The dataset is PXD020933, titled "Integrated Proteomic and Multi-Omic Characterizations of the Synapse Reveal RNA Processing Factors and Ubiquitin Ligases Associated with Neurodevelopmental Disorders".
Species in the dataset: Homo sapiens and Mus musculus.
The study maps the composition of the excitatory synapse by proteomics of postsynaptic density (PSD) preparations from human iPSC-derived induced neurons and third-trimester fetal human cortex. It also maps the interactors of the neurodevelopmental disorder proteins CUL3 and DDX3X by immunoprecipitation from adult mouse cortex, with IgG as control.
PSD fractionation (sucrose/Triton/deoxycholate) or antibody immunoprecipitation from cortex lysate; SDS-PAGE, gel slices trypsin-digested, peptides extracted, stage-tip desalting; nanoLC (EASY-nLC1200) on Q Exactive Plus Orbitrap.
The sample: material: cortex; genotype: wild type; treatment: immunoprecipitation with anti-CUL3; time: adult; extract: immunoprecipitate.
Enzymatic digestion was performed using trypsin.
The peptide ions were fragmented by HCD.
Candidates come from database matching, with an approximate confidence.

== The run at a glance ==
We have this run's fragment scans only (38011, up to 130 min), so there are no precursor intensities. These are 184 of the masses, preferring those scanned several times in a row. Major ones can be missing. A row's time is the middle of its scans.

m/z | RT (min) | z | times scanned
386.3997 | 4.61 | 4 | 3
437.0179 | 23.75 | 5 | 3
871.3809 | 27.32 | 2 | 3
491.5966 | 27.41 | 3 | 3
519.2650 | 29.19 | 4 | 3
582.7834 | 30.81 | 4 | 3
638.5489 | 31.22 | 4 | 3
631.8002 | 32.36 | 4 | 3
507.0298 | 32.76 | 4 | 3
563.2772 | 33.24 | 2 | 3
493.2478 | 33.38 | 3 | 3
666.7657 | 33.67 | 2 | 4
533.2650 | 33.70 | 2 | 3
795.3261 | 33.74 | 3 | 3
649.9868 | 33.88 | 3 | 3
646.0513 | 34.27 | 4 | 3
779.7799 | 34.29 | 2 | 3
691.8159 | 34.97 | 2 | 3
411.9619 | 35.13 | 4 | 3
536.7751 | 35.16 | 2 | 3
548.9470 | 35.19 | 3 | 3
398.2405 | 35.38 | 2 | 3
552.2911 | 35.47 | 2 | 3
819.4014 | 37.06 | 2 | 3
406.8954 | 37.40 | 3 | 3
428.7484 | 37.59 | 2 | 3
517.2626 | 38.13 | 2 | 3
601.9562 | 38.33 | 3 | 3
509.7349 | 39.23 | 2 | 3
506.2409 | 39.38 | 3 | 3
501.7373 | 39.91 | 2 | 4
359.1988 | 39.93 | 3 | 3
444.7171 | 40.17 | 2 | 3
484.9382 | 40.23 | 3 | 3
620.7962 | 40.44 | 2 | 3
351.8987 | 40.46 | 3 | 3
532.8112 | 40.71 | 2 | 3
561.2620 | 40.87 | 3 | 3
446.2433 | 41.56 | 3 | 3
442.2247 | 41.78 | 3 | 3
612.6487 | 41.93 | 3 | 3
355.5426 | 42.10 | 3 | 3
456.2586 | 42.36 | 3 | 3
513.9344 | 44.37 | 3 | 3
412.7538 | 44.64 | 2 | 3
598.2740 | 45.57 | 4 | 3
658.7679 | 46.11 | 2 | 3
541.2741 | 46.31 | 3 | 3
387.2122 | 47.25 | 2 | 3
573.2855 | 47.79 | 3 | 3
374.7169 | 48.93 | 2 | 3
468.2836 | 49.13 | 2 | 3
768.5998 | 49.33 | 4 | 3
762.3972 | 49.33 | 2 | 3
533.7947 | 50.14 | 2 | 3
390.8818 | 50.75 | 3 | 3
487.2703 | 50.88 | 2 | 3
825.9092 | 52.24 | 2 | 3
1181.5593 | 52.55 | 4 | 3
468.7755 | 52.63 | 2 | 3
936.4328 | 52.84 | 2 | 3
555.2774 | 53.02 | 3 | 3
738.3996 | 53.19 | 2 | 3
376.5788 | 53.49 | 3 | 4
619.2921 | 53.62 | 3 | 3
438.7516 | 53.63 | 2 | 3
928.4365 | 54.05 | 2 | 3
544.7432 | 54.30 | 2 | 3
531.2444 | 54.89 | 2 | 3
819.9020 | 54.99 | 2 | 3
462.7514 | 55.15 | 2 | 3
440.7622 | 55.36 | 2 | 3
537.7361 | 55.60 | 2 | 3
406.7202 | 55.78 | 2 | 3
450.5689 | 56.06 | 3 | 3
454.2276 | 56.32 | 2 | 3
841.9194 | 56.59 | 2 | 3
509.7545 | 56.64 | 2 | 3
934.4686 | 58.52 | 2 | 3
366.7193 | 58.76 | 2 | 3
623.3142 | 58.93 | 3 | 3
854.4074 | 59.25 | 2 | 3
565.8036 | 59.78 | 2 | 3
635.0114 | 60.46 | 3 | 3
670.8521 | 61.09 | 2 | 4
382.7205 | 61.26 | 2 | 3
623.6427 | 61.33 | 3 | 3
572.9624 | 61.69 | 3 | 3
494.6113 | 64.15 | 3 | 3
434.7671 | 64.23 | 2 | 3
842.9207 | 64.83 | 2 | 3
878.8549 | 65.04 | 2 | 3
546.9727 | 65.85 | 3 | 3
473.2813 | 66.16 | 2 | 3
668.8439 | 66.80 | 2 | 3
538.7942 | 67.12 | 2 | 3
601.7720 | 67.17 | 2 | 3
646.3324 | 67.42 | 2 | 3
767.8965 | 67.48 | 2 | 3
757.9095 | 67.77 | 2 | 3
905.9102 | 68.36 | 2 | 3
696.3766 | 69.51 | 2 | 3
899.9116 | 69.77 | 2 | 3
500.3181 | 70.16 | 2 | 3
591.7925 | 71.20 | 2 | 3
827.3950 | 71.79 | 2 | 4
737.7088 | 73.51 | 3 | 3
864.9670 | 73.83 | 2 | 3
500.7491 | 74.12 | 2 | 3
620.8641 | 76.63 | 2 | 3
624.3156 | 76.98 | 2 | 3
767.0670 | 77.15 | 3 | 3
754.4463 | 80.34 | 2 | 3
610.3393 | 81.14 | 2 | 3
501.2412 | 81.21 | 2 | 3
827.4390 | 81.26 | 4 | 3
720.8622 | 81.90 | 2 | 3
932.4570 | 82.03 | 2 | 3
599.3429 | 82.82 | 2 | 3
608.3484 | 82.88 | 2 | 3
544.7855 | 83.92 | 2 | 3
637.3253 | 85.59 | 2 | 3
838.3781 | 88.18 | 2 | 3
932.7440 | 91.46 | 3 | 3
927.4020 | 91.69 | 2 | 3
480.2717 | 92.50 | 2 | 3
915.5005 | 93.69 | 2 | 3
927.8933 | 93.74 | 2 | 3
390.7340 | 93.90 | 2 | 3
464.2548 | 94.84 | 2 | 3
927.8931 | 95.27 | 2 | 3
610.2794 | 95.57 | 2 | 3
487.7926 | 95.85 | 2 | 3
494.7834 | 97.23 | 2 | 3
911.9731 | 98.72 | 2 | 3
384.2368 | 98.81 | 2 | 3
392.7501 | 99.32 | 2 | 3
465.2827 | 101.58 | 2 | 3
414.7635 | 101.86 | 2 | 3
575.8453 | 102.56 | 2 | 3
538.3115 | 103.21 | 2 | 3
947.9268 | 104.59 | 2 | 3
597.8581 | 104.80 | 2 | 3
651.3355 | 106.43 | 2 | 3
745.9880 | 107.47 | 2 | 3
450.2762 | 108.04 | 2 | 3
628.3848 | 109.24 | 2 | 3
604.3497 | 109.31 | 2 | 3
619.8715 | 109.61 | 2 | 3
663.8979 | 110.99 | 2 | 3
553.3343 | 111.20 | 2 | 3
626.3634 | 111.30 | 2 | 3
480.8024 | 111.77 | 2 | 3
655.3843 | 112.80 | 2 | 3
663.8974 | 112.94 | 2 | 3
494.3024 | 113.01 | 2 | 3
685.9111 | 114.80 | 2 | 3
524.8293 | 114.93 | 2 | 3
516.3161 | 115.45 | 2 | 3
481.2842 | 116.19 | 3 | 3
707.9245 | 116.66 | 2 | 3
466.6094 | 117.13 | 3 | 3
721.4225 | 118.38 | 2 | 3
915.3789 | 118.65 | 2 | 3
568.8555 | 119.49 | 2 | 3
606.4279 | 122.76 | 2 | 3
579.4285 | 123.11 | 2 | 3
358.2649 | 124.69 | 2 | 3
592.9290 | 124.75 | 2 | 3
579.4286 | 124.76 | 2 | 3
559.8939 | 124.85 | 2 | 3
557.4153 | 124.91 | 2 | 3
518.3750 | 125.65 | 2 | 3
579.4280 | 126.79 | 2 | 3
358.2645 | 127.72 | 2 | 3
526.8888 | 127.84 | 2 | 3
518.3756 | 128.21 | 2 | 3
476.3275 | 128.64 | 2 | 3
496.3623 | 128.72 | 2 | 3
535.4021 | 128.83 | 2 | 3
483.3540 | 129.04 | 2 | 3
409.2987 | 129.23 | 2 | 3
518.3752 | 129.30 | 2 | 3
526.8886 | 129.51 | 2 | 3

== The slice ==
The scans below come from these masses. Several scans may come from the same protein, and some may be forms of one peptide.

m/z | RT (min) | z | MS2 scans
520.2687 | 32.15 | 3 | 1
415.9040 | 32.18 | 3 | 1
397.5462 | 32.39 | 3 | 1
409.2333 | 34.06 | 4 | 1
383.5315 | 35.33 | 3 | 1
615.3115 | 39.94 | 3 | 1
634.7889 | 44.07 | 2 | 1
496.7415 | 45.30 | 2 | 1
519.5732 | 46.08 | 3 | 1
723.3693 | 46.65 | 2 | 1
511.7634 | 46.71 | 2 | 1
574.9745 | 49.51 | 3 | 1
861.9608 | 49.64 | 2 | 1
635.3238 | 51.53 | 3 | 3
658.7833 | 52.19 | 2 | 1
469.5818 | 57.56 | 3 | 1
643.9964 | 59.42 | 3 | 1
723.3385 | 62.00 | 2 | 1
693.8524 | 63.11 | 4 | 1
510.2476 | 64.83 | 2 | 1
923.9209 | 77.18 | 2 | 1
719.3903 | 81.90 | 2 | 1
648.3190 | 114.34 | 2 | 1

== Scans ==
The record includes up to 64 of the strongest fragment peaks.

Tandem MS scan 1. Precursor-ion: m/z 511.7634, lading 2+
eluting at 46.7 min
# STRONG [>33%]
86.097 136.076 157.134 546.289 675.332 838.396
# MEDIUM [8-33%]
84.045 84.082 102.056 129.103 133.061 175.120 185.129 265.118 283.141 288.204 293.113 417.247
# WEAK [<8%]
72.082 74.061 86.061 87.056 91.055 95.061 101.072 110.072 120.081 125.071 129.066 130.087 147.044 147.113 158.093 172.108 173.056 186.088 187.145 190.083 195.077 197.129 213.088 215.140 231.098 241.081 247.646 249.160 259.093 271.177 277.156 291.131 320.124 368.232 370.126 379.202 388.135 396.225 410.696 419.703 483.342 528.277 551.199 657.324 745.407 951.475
Fragment annotation:
y1 +R 175.12
y2 +I 288.20
y3 +E 417.25
y4 +Q(deam) 546.29
y5 +E 675.33
y6 +Y 838.40
y6++ 419.70
y7 +L 951.48
b2 +AL 185.13
y1-NH3 158.09
y2-NH3 271.18
y4-H2O 528.28
y5-H2O 657.32
y6-H2O++ 410.70
a2 157.13
int(EQ(deam)-CO) 231.10
int(EQ(deam)-H2O) 241.08
int(LY-CO) 249.16
int(EQ(deam)) 259.09
int(YE-CO) 265.12
int(LY) 277.16
int(YE) 293.11
int(EQ(deam)E-H2O) 370.13
int(EQ(deam)E) 388.14
int(YEQ(deam)E) 551.20
immonium E-H2O 84.05
immonium L/I 86.10
immonium E 102.06
immonium Y 136.08
Assignment: ALYEQ(deam)EIR [near certain, 99%]
Source protein: Neurofilament light polypeptide (Nefl, P08551)

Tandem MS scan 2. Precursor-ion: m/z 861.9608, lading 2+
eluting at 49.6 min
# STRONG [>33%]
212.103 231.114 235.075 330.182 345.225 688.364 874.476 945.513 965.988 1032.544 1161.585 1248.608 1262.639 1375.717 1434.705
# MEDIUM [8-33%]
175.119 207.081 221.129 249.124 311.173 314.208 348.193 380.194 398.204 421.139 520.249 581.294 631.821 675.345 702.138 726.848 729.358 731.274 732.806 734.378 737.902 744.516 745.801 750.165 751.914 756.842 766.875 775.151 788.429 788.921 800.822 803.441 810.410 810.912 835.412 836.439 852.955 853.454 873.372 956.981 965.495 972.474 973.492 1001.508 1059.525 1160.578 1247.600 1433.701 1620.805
Fragment annotation:
y1 +R 175.12
y3 +AV 345.23
y6 +NTD 675.35
y7 +K 803.44
y8 +A 874.48
y9 +A 945.51
y10 +S 1032.54
y11 +E 1161.59
y11++ 581.29
y12 +T 1262.64
y12++ 631.82
y13 +L 1375.72
y13++ 688.36
y14++ +V 737.90
y15++ +T 788.43
b2 +FT 249.12
b3 +V 348.19
b2-H2O 231.11
b3-H2O 330.18
a2 221.13
parent-H2O++ 852.96
int(TVL) 314.21
parent-H2O++ iso1 853.45
Assignment: FTVLTESAAKNTDAVR [near certain, 99%]
Source protein: Neurofilament light polypeptide (Nefl, P08551)
Further peaks fit a co-eluting peptide: M(ox)SGEC(cam)APNVSVSVSTSHTTISGGGSR, charge 3, m/z 861.06; its peaks: b2 235.08, b4 421.14, y6 520.25, y8 734.38, y11 1059.53, y13 1247.60, y15 1433.70

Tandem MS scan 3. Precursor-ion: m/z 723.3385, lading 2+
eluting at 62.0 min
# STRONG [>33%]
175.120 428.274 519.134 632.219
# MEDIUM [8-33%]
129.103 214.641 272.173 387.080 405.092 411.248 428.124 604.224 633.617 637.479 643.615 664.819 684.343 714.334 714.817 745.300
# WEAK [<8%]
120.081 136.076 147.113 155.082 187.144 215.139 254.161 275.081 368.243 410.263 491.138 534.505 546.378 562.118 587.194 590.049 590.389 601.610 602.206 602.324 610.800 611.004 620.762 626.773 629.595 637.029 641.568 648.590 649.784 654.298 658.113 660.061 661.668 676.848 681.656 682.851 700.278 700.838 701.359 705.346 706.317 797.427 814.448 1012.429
Fragment annotation:
y1 +R 175.12
y3 +PR 428.27
y7 814.45
b3 +C(pyrocam)TC(cam) 405.09
b4 +N 519.13
b5 +L 632.22
b6 +L 745.30
y3-H2O 410.26
y3-NH3 411.25
y6-NH3 684.34
y7-NH3 797.43
b3-H2O 387.08
a4 491.14
a5 604.22
parent-H2O++ 714.33
parent-NH3++ 714.82
int(PR) 254.16
int(C(cam)N) 275.08
Assignment: C(pyrocam)TC(cam)NLLGTDPRR [likely, 70%]
Source protein: Laminin subunit beta-2 (Lamb2, Q61292), if the peptide is right

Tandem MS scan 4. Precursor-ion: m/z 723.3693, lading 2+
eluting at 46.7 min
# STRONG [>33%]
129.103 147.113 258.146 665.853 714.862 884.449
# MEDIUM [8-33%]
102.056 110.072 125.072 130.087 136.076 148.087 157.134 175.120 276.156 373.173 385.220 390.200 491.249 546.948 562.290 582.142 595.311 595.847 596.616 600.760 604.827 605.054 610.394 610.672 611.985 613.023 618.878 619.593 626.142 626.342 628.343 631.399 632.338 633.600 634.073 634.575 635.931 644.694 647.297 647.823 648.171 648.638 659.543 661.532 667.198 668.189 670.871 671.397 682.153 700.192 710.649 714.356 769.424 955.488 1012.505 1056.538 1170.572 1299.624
Fragment annotation:
y1 +K 147.11
y2 +E 276.16
y3 +N 390.20
y4 +T 491.25
y5 +A 562.29
y12++ 665.85
b3 +DLR 385.22
b7 769.42
b8 +D 884.45
b9 +A 955.49
b10 +T 1056.54
b11 +N 1170.57
b12 +E 1299.62
y1-H2O 129.10
y1-NH3 130.09
y2-H2O 258.15
y3-NH3 373.17
parent-H2O++ 714.36
parent-NH3++ 714.86
immonium E 102.06
Assignment: DLRLAAEDATNEK [near certain, 99%]
Source protein: Neurofilament light polypeptide (Nefl, P08551)

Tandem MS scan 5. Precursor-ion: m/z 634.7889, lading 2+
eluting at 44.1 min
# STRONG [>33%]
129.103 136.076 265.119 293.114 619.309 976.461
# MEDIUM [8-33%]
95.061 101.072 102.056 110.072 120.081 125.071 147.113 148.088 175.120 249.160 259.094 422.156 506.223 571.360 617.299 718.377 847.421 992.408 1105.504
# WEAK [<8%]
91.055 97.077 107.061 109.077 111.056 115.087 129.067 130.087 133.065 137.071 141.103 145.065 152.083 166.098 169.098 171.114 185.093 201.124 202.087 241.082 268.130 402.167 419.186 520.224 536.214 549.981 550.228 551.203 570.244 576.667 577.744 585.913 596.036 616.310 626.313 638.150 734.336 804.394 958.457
Fragment annotation:
y3 +RED 419.19
y4 +S 506.22
y5 +L 619.31
y6 +V 718.38
y7 +E 847.42
y8 +E 976.46
y9 +E 1105.50
b2 +YE 293.11
b3 +E 422.16
b4 +E 551.20
y3-NH3 402.17
y8-H2O 958.46
a2 265.12
int(LS) 201.12
int(EE-H2O) 241.08
int(EE) 259.09
immonium E 102.06
immonium Y 136.08
Assignment: YEEEVLSRED [near certain, 99%]
Source protein: Neurofilament light polypeptide (Nefl, P08551)

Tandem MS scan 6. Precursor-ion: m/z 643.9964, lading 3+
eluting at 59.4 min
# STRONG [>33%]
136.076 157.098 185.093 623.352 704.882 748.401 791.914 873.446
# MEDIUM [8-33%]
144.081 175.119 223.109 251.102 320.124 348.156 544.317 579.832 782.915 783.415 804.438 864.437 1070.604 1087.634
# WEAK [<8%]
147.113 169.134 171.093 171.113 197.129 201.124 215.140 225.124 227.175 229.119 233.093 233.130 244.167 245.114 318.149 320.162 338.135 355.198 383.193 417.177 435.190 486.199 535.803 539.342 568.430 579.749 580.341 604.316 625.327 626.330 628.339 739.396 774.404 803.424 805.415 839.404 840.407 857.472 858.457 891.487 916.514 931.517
Fragment annotation:
y1 +R 175.12
y10 1087.63
y10++ 544.32
y11++ +A 579.83
y12++ +S 623.35
y13++ +Y 704.88
y14++ +S 748.40
y15++ +S 791.91
y16++ +Y 873.45
b2 +(+26)-SA 185.09
b3 +Y 348.16
b4 +S 435.19
y10-NH3 1070.60
y10-NH3++ 535.80
y14-H2O++ 739.40
y15-H2O++ 782.92
y16-H2O++ 864.44
b4-H2O 417.18
a2 157.10
a3 320.16
int(PV-CO) 169.13
int(PV) 197.13
int(SL) 201.12
int(YS-CO) 223.11
int(YS-H2O) 233.09
int(YS) 251.10
int(YSS-H2O) 320.12
int(YSS) 338.14
int(SAPV) 355.20
immonium Y 136.08
y15-H2O++ iso1 783.42
Assignment: (+26)-SAYSSYSAPVSSSLSVRR [likely, 70%]
Source protein: Neurofilament light polypeptide (Nefl, P08551), if the peptide is right

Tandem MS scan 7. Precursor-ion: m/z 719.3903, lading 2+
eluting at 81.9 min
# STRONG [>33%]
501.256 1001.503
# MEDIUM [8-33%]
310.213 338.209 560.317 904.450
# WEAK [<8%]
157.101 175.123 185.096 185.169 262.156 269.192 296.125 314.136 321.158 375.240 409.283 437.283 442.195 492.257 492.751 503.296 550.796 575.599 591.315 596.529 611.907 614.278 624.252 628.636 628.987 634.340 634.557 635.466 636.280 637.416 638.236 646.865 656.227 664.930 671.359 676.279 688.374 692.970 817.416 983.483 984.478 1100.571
Fragment annotation:
y3 +LSR 375.24
y5 +GA 503.30
y6 +G 560.32
y7 +Q 688.37
y8 +E 817.42
y9 +S 904.45
y10 +P 1001.50
y10++ 501.26
y11 +V 1100.57
y11++ 550.80
b3 +(pyro)-QLI 338.21
b4 +V 437.28
y10-H2O 983.48
y10-NH3 984.48
y10-H2O++ 492.26
a3 310.21
a4 409.28
int(PSE-H2O) 296.13
int(PSE) 314.14
int(PSEQ) 442.20
Assignment: (pyro)-QLIVPSEQGGALSR [near certain, 99%]
Source protein: AP-3 complex subunit beta-2 (Ap3b2, Q9JME5)

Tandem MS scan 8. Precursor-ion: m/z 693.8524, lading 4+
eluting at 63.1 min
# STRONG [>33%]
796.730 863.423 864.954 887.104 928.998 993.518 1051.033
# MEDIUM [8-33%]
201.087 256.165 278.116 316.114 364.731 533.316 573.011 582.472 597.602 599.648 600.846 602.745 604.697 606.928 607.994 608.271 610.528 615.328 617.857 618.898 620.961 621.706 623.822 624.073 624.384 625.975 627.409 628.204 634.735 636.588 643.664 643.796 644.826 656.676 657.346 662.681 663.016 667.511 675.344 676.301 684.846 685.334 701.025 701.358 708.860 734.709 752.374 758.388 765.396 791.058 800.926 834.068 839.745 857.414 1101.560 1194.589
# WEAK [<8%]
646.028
Fragment annotation:
y11++ 644.83
y12++ +Q 708.86
y13++ +L 765.40
y14++ +A 800.93
y15++ +Q 864.95
y16++ +K 929.00
y17++ +E 993.52
y17+++ 662.68
y18++ +N(deam) 1051.03
y18+++ 701.03
y19++ +T 1101.56
y19+++ 734.71
y20+++ +A 758.39
y21++ +D 1194.59
y21+++ 796.73
y22+++ +E 839.75
y23+++ +A 863.42
y24+++ +A 887.10
b3 +LAA 256.17
b21+++ 752.37
int(AE) 201.09
int(AED) 316.11
y17+++ iso1 663.02
y18+++ iso1 701.36
Assignment: LAAEDATN(deam)EKQALQGEREGLEETLR [very likely, 95%]
Source protein: Neurofilament light polypeptide (Nefl, P08551)

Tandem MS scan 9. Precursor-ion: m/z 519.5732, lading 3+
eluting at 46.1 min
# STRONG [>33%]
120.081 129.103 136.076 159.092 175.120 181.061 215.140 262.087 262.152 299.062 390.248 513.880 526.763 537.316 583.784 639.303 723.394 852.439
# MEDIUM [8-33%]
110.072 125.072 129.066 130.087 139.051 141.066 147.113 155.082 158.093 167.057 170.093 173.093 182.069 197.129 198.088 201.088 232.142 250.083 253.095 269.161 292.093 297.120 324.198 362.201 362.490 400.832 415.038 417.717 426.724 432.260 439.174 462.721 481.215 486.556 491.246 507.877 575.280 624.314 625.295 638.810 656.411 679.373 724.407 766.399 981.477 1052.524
Fragment annotation:
y1 +R 175.12
y2 +S 262.15
y3 +K 390.25
y4 +F 537.32
y4++ 269.16
y5 +W 723.39
y5++ 362.20
y6 +E 852.44
y6++ 426.72
y7 +E 981.48
y7++ 491.25
y8 +A 1052.52
y8++ 526.76
y9++ +N 583.78
b2 +NM(ox) 262.09
y1-NH3 158.09
y6-H2O++ 417.72
y10-H2O++ 638.81
y10-NH3++ 639.30
b2-CH4SO 198.09
int(AE-CO) 173.09
int(AE) 201.09
immonium F 120.08
immonium W 159.09
Assignment: NM(ox)QNAEEWFKSR selected as M+1 [near certain, 99%]
Source protein: Neurofilament light polypeptide (Nefl, P08551)

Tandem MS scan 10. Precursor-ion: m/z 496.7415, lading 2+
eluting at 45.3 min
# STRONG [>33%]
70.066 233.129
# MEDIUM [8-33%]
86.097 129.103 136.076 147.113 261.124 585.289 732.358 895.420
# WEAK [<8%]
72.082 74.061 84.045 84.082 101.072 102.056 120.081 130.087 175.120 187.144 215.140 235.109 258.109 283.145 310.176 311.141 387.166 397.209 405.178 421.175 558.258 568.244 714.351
Fragment annotation:
y1 +K 147.11
y2 +Y 310.18
y3 +S 397.21
y5 +ST 585.29
y6 +F 732.36
y7 +Y 895.42
b2 +PY 261.12
y1-H2O 129.10
y1-NH3 130.09
y6-H2O 714.35
a2 233.13
int(FS) 235.11
int(YF-CO) 283.15
int(YF) 311.14
immonium P 70.07
immonium T 74.06
immonium K-NH3 84.08
immonium F 120.08
immonium Y 136.08
Assignment: PYFSTSYK [near certain, 99%]
Source protein: Neurofilament light polypeptide (Nefl, P08551)

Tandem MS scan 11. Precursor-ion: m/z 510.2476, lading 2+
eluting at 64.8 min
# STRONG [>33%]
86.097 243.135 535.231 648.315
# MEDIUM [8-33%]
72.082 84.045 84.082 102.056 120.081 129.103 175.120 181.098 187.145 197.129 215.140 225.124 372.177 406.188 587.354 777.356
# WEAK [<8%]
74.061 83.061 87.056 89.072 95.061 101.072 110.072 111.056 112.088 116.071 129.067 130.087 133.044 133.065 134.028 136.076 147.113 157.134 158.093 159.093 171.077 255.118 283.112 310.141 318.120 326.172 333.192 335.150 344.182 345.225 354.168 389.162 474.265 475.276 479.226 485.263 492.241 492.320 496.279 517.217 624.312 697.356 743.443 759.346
Fragment annotation:
y1 +R 175.12
y2 +C(cam) 335.15
y3 +A 406.19
y4 +E 535.23
y5 +I 648.32
y6 +E 777.36
b2 +(fo)-TL 243.14
b3 +E 372.18
b4 +I 485.26
y1-NH3 158.09
y2-NH3 318.12
y3-NH3 389.16
y4-H2O 517.22
y6-H2O 759.35
b2-H2O 225.12
b3-H2O 354.17
a1 102.06
a2 215.14
a3 344.18
immonium T 74.06
immonium E-H2O 84.05
immonium L/I 86.10
immonium R-NH3 112.09
immonium C(cam) 133.04
Assignment: (fo)-TLEIEAC(cam)R [likely, 80%]
Source protein: Neurofilament light polypeptide (Nefl, P08551), if the peptide is right

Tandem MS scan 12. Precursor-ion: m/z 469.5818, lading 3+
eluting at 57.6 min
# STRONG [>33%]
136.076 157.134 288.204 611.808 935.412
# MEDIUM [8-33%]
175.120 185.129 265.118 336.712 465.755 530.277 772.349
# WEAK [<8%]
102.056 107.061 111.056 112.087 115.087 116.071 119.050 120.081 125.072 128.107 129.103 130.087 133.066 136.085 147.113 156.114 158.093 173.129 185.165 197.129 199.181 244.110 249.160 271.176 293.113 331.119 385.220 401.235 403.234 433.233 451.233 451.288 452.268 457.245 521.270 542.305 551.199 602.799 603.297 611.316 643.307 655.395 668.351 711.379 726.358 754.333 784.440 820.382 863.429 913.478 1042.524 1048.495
Compared with scan 1, the neutral mass is about 384.21 Da heavier. Shared peaks include that scan's b2, y1 and y2. Shifted by that mass, divided by the ion's charge: scan 1's y6++ to 611.81 (y9++ here).
Fragment annotation:
y1 +R 175.12
y2 +L 288.20
y3 +D 403.23
y5++ +IR 336.71
y6++ +E 401.24
y7++ +Q(deam) 465.76
y8++ +E 530.28
y9++ +Y 611.81
y10++ +L 668.35
b2 +AL 185.13
y1-NH3 158.09
y2-NH3 271.18
y3-H2O 385.22
y4-NH3 542.31
y5-NH3 655.40
y6-NH3 784.44
y7-NH3 913.48
y7-NH3++ 457.25
y8-NH3 1042.52
y8-H2O++ 521.27
y9-H2O++ 602.80
y9-NH3++ 603.30
a2 157.13
int(YE-CO) 265.12
int(YE) 293.11
int(YEQ(deam)E) 551.20
immonium E 102.06
immonium R-NH3 112.09
immonium Y 136.08
Assignment: ALYEQ(deam)EIRDLR [near certain, 99%]
Source protein: Neurofilament light polypeptide (Nefl, P08551)

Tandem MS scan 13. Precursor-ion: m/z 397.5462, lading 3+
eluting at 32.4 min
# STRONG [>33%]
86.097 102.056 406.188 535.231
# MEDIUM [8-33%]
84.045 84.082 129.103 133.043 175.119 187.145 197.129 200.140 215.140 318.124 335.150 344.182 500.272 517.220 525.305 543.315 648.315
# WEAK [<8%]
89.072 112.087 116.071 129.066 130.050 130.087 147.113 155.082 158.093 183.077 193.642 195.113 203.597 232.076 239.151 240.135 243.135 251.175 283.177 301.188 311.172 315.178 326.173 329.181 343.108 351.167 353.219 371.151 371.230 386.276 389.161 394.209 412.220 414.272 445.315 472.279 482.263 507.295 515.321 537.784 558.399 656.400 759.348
Fragment annotation:
y1 +R 175.12
y2 +C(cam) 335.15
y3 +A 406.19
y3++ 203.60
y4 +E 535.23
y5 +I 648.32
b2 +AK 200.14
b3 +T 301.19
b4 +L 414.27
b5 +E 543.32
b6 +I 656.40
y1-NH3 158.09
y2-NH3 318.12
y3-NH3 389.16
y4-H2O 517.22
y6-H2O 759.35
b3-H2O 283.18
b5-H2O 525.31
a4 386.28
a5 515.32
int(TL-CO) 187.15
int(TL-H2O) 197.13
int(TL) 215.14
int(AC(cam)) 232.08
int(LE) 243.14
int(TLE-H2O) 326.17
int(TLE) 344.18
int(KTLE) 472.28
immonium E-H2O 84.05
immonium K-NH3 84.08
immonium L/I 86.10
immonium E 102.06
immonium R-NH3 112.09
immonium C(cam) 133.04
Assignment: AKTLEIEAC(cam)R [near certain, 99%]
Source protein: Neurofilament light polypeptide (Nefl, P08551)

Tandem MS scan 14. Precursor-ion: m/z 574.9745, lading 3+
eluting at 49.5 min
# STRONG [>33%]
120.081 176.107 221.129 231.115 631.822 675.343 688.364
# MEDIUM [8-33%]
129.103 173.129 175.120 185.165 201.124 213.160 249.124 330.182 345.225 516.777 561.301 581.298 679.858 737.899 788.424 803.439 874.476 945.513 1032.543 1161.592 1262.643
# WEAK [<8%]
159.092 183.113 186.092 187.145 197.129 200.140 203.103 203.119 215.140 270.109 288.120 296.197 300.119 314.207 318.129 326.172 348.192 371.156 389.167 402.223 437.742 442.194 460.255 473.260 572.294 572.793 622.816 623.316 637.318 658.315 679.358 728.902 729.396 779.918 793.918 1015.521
The same neutral mass as scan 2, at another charge and at about the same time. The peaks in common include that scan's y10, y11, y11++, y12, y12++, y13++, y14++ and y15++.
Fragment annotation:
y1 +R 175.12
y3 +AV 345.23
y4 +D 460.26
y5 +T 561.30
y6 +N 675.34
y7 +K 803.44
y7++ 402.22
y8 +A 874.48
y8++ 437.74
y9 +A 945.51
y9++ 473.26
y10 +S 1032.54
y10++ 516.78
y11 +E 1161.59
y11++ 581.30
y12 +T 1262.64
y12++ 631.82
y13++ +L 688.36
y14++ +V 737.90
y15++ +T 788.42
b2 +FT 249.12
b3 +V 348.19
y6-NH3 658.32
y10-NH3 1015.52
y11-H2O++ 572.29
y12-H2O++ 622.82
y13-H2O++ 679.36
b2-H2O 231.12
b3-H2O 330.18
a2 221.13
int(TV-CO) 173.13
int(TV-H2O) 183.11
int(VL-CO) 185.17
int(LT-CO) 187.15
int(LT-H2O) 197.13
int(AK) 200.14
int(TV) 201.12
int(VL) 213.16
int(LT) 215.14
int(ESA-H2O) 270.11
int(ESA) 288.12
int(TVL-H2O) 296.20
int(TES-H2O) 300.12
int(TVL) 314.21
int(TES) 318.13
int(TESA) 389.17
immonium F 120.08
y11-H2O++ iso1 572.79
y12-H2O++ iso1 623.32
y13-H2O++ iso1 679.86
Assignment: FTVLTESAAKNTDAVR [near certain, 99%]
Source protein: Neurofilament light polypeptide (Nefl, P08551)

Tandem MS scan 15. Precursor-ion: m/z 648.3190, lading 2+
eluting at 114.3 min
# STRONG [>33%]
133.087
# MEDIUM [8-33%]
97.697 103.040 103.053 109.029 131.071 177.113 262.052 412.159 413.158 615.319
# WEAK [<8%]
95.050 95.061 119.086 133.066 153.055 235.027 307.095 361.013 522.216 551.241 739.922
Fragment annotation: no ion series assigned
Assignment: unknown

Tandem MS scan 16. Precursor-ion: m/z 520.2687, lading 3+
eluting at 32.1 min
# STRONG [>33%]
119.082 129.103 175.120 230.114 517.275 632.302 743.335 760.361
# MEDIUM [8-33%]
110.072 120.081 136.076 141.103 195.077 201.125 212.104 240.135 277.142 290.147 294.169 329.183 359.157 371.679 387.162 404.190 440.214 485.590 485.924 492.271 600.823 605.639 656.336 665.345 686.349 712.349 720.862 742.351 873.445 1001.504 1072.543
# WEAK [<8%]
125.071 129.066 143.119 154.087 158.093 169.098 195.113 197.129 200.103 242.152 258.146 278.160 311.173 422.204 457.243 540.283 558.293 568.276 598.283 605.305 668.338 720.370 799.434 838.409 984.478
Fragment annotation:
y1 +R 175.12
y2 +D 290.15
y3 +N 404.19
y4 +L 517.28
y5 +D 632.30
y6 +Q 760.36
y7 +L 873.45
y8 +Q 1001.50
y9 +A 1072.54
y10++ +K 600.82
y11++ +E 665.35
b2 +TQ 230.11
b3 +E 359.16
b5 +KA 558.29
b6 +Q 686.35
b7 +L 799.43
y1-NH3 158.09
y3-NH3 387.16
y6-H2O 742.35
y6-NH3 743.34
y6-H2O++ 371.68
y8-NH3 984.48
y11-H2O++ 656.34
y12-H2O++ 720.37
y12-NH3++ 720.86
b2-H2O 212.10
b5-H2O 540.28
b6-H2O 668.34
int(AQ) 200.10
int(EK-H2O) 240.14
int(QL) 242.15
int(EK) 258.15
int(EKA-H2O) 311.17
int(EKA) 329.18
int(QEKA) 457.24
Assignment: TQEKAQLQDLNDR [near certain, 99%]
Source protein: Neurofilament light polypeptide (Nefl, P08551)

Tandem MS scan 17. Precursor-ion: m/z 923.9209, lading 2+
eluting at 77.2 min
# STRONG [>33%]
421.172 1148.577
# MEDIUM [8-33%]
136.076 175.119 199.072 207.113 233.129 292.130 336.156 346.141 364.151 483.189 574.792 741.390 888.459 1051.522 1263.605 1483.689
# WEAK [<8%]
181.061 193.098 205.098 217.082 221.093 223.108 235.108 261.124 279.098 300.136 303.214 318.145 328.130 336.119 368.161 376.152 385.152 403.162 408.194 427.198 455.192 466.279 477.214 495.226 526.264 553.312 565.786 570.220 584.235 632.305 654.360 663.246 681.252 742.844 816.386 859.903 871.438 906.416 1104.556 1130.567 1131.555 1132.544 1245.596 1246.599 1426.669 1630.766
Fragment annotation:
y1 +R 175.12
y2 +K 303.21
y3 +Y 466.28
y4 +S 553.31
y5 +T 654.36
y6 +S 741.39
y7 +F 888.46
y8 +Y 1051.52
y8++ 526.26
y9 +P 1148.58
y9++ 574.79
y10 +D 1263.61
y10++ 632.31
y11 +Y 1426.67
y12 +G 1483.69
y13 +F 1630.77
b2 +(ac)-SS 217.08
b3 +F 364.15
b4 +G 421.17
b5 +Y 584.24
y7-NH3 871.44
y9-H2O 1130.57
y9-NH3 1131.56
y9-H2O++ 565.79
y10-H2O 1245.60
b2-H2O 199.07
b3-H2O 346.14
b4-H2O 403.16
b6-H2O 681.25
a3 336.16
int(GY-CO) 193.10
int(FG) 205.10
int(SF-CO) 207.11
int(GY) 221.09
int(PY-CO) 233.13
int(SF) 235.11
int(PY) 261.12
int(YD) 279.10
int(SFG) 292.13
int(GYD) 336.12
int(FGY) 368.16
int(YDP) 376.15
int(PYF) 408.19
int(SFGY) 455.19
int(FGYD) 483.19
int(PYFS) 495.23
immonium Y 136.08
y10-H2O iso1 1246.60
Assignment: (ac)-SSFGYDPYFSTSYKR [near certain, 99%]
Source protein: Neurofilament light polypeptide (Nefl, P08551)

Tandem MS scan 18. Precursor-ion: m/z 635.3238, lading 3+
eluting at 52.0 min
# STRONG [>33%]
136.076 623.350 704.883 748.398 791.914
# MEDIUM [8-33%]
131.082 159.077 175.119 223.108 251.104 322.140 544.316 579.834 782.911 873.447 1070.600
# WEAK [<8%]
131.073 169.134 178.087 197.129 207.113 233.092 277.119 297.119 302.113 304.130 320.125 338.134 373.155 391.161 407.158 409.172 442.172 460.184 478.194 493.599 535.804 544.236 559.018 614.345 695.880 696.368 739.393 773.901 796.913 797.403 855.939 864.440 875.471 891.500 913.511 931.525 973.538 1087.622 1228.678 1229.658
Fragment annotation:
y1 +R 175.12
y8 891.50
y10 +PV 1087.62
y10++ 544.32
y11++ +A 579.83
y12++ +S 623.35
y13++ +Y 704.88
y14++ +S 748.40
y15++ +S 791.91
y16++ +Y 873.45
b2 +SA 159.08
b3 +Y 322.14
b4 +S 409.17
y9-NH3 973.54
y10-NH3 1070.60
y10-NH3++ 535.80
y12-NH3 1228.68
y12-H2O++ 614.35
y13-H2O++ 695.88
y13-NH3++ 696.37
y14-H2O++ 739.39
y15-H2O++ 782.91
y16-H2O++ 864.44
b3-H2O 304.13
b4-H2O 391.16
b5-H2O 478.19
a2 131.08
int(PV-CO) 169.13
int(PV) 197.13
int(YS-CO) 223.11
int(YS-H2O) 233.09
int(YS) 251.10
int(YSS-H2O) 320.13
int(YSS) 338.13
immonium Y 136.08
Assignment: SAYSSYSAPVSSSLSVRR [near certain, 99%]
Source protein: Neurofilament light polypeptide (Nefl, P08551)

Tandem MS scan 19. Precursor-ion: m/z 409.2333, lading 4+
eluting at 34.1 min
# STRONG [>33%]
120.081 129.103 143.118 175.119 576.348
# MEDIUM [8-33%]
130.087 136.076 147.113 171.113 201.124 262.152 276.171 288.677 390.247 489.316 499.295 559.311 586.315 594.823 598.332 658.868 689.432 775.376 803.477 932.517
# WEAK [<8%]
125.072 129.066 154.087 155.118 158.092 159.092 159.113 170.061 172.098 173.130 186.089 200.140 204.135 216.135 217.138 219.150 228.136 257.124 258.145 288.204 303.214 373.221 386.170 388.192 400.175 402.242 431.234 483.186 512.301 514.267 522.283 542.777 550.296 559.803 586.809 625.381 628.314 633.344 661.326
Fragment annotation:
y1 +R 175.12
y2 +K 303.21
y3 +S 390.25
y4 +V 489.32
y5 +S 576.35
y5++ 288.68
y6 +I 689.43
y7 +N 803.48
y7++ 402.24
y8 +E 932.52
y11++ +AGQ 594.82
y12++ +K 658.87
b2 +AV 171.11
y1-NH3 158.09
y3-NH3 373.22
y9-NH3++ 522.28
y10-H2O++ 550.30
y11-NH3++ 586.32
a2 143.12
int(AG) 129.07
int(IS-CO) 173.13
int(GQ) 186.09
int(KA) 200.14
int(IS) 201.12
int(SK) 216.14
int(NI) 228.14
int(AGQ) 257.12
int(FK) 276.17
int(AGQE) 386.17
immonium F 120.08
Assignment: AVFKAGQENISVSKR [near certain, 99%]
Source protein: Sodium/potassium-transporting ATPase subunit alpha-2 (Atp1a2, Q6PIE5)

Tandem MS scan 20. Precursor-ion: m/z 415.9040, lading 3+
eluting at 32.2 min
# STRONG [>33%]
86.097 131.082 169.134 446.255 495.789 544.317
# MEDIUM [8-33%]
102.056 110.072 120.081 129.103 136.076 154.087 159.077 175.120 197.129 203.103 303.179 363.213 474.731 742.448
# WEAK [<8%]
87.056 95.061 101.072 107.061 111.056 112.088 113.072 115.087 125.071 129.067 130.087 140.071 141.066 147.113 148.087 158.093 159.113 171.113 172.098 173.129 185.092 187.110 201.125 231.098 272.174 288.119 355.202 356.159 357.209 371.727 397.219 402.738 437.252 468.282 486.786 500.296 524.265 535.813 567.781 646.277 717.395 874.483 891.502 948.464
Relative to scan 18, this peptide measures about 658.26 Da lighter. Recurring here: scan 18's b2, y1, y8 and y10++.
Fragment annotation:
y1 +R 175.12
y7++ 402.74
y8 +S 891.50
y8++ 446.26
y9++ +V 495.79
y10++ +P 544.32
y10+++ 363.21
b2 +SA 159.08
b4 +PV 355.20
y1-NH3 158.09
y4-NH3 500.30
y8-NH3 874.48
y8-H2O++ 437.25
y9-H2O++ 486.79
b2-H2O 141.07
a2 131.08
int(VS-CO) 159.11
int(PV-CO) 169.13
int(SL-CO) 173.13
int(VS) 187.11
int(PV) 197.13
int(SL) 201.13
immonium L/I 86.10
immonium R-NH3 112.09
Assignment: SAPVSSSLSVRR [very likely, 90%]
Source protein: Neurofilament light polypeptide (Nefl, P08551)

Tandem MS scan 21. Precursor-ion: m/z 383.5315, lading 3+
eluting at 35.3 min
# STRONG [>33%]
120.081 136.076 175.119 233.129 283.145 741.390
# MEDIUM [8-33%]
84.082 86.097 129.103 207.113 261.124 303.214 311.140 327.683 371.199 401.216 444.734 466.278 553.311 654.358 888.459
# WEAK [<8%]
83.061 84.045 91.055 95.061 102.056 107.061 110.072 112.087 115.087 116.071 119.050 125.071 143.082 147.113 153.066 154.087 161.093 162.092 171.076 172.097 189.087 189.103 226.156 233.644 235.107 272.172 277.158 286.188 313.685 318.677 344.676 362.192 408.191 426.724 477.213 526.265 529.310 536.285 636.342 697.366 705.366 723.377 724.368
Relative to scan 10, the neutral mass is about 156.10 Da heavier. Recurring here: that scan's b2. Moved by the same mass: that scan's y1 to 303.21 (y2 here), y2 to 466.28 (y3 here), y3 to 553.31 (y4 here), y5 to 741.39 (y6 here), y6 to 888.46 (y7 here).
Fragment annotation:
y1 +R 175.12
y2 +K 303.21
y3 +Y 466.28
y3++ 233.64
y4 +S 553.31
y4++ 277.16
y5 +T 654.36
y5++ 327.68
y6 +S 741.39
y6++ 371.20
y7 +F 888.46
y7++ 444.73
y8++ +Y 526.27
b2 +PY 261.12
b3 +F 408.19
y2-NH3 286.19
y4-NH3 536.29
y5-H2O 636.34
y5-H2O++ 318.68
y6-H2O 723.38
y6-NH3 724.37
y6-H2O++ 362.19
b4-H2O 477.21
a2 233.13
int(ST-CO) 161.09
int(ST-H2O) 171.08
int(ST) 189.09
int(FS-CO) 207.11
int(FS) 235.11
int(YF-CO) 283.15
int(YF) 311.14
immonium K-NH3 84.08
immonium R-NH3 112.09
immonium F 120.08
immonium Y 136.08
Assignment: PYFSTSYKR [near certain, 99%]
Source protein: Neurofilament light polypeptide (Nefl, P08551)

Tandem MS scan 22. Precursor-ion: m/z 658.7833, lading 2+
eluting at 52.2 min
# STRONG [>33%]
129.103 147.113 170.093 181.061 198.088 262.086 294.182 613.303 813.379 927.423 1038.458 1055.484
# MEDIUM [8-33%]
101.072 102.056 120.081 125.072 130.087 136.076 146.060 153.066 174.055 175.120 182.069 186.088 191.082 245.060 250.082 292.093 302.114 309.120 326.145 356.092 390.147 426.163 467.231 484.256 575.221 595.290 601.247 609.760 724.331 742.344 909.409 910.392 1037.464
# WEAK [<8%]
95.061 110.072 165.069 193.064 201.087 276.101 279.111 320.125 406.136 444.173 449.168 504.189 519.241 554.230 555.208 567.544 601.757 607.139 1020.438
Fragment annotation:
y1 +K 147.11
y2 +F 294.18
y3 +W(kyn) 484.26
y4 +E 613.30
y5 +E 742.34
y6 +A 813.38
y7 +N 927.42
y8 +Q 1055.48
y9++ +M(ox) 601.76
b2 +NM(ox) 262.09
b3 +Q 390.15
b4 +N 504.19
b5 +A 575.22
y1-H2O 129.10
y1-NH3 130.09
y3-NH3 467.23
y4-H2O 595.29
y5-H2O 724.33
y7-H2O 909.41
y7-NH3 910.39
y8-H2O 1037.46
y8-NH3 1038.46
y8-H2O++ 519.24
b2-CH4SO 198.09
b2-NH3 245.06
b3-CH4SO 326.15
int(NA) 186.09
int(AE) 201.09
int(M(ox)Q) 276.10
int(EW(kyn)-H2O) 302.11
int(EW(kyn)) 320.13
int(NAEE) 444.17
int(EEW(kyn)) 449.17
immonium Q 101.07
immonium E 102.06
immonium F 120.08
Assignment: NM(ox)QNAEEW(kyn)FK [very likely, 90%]
Source protein: Neurofilament light polypeptide (Nefl, P08551)

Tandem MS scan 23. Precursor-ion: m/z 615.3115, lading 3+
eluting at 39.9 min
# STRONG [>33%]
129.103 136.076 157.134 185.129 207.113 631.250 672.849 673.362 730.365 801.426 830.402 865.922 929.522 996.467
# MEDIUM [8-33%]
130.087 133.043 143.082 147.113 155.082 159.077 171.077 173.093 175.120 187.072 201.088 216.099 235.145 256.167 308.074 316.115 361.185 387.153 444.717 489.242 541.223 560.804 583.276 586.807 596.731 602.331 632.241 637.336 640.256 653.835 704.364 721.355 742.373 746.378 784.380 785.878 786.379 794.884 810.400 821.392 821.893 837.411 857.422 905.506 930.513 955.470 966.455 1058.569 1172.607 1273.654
Relative to scan 8, this peptide measures about 928.47 Da lighter. Shared peaks include that scan's b3. Moved by the same mass, divided by the ion's charge: that scan's y18++ to 586.81 (y10++ here), y19++ to 637.34 (y11++ here), y21++ to 730.37 (y13++ here).
Fragment annotation:
y1 +R 175.12
y3 +GE 361.19
y4 +Q 489.24
y5 +L 602.33
y6 +A 673.36
y7 +Q 801.43
y8 +K 929.52
y9 +E 1058.57
y10 +N 1172.61
y10++ 586.81
y11 +T 1273.65
y11++ 637.34
y12++ +A 672.85
y13++ +D 730.37
y14++ +E 794.88
y15++ +A 830.40
y16++ +A 865.92
b2 +LA 185.13
b3 +A 256.17
b14++ 742.37
y13-H2O++ 721.36
y14-H2O++ 785.88
y14-NH3++ 786.38
y15-H2O++ 821.39
y15-NH3++ 821.89
a2 157.13
int(AA) 143.08
int(AT-H2O) 155.08
int(DA-CO) 159.08
int(AT) 173.09
int(DA) 187.07
int(AE) 201.09
int(TN) 216.10
int(AED) 316.12
int(AAED) 387.15
Assignment: LAAEDATNEKQALQGER [near certain, 99%]
Source protein: Neurofilament light polypeptide (Nefl, P08551)

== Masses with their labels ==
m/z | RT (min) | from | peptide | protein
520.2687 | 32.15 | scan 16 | TQEKAQLQDLNDR | Nefl
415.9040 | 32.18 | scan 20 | SAPVSSSLSVRR | Nefl
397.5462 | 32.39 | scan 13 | AKTLEIEAC(cam)R | Nefl
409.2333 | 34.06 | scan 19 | AVFKAGQENISVSKR | Atp1a2
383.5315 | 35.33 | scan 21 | PYFSTSYKR | Nefl
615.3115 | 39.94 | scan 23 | LAAEDATNEKQALQGER | Nefl
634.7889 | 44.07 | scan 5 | YEEEVLSRED | Nefl
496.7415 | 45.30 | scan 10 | PYFSTSYK | Nefl
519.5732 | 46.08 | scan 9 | NM(ox)QNAEEWFKSR selected as M+1 | Nefl
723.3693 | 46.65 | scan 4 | DLRLAAEDATNEK | Nefl
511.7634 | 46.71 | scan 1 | ALYEQ(deam)EIR | Nefl
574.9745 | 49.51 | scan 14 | FTVLTESAAKNTDAVR | Nefl
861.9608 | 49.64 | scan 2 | FTVLTESAAKNTDAVR | Nefl
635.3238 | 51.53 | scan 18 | SAYSSYSAPVSSSLSVRR | Nefl
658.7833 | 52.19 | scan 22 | NM(ox)QNAEEW(kyn)FK | Nefl
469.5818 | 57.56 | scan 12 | ALYEQ(deam)EIRDLR | Nefl
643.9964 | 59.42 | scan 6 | (+26)-SAYSSYSAPVSSSLSVRR (uncertain) | Nefl, if the peptide is right
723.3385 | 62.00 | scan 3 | C(pyrocam)TC(cam)NLLGTDPRR (uncertain) | Lamb2, if the peptide is right
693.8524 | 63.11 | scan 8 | LAAEDATN(deam)EKQALQGEREGLEETLR | Nefl
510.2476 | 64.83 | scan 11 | (fo)-TLEIEAC(cam)R (uncertain) | Nefl, if the peptide is right
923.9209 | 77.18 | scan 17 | (ac)-SSFGYDPYFSTSYKR | Nefl
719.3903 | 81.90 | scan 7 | (pyro)-QLIVPSEQGGALSR | Ap3b2
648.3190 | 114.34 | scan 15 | unknown | -

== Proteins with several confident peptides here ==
- Scans 1, 2, 4, 5, 8, 9, 10, 12, 13, 14, 16, 17, 18, 20, 21, 22 and 23: 16 peptides of Neurofilament light polypeptide (Nefl, P08551). These scans cover residues 2-16, 38-55, 88-100, 137-172, 178-187, 273-300 and 315-324 of its 543 residues. Scans 6 and 11 may belong here too.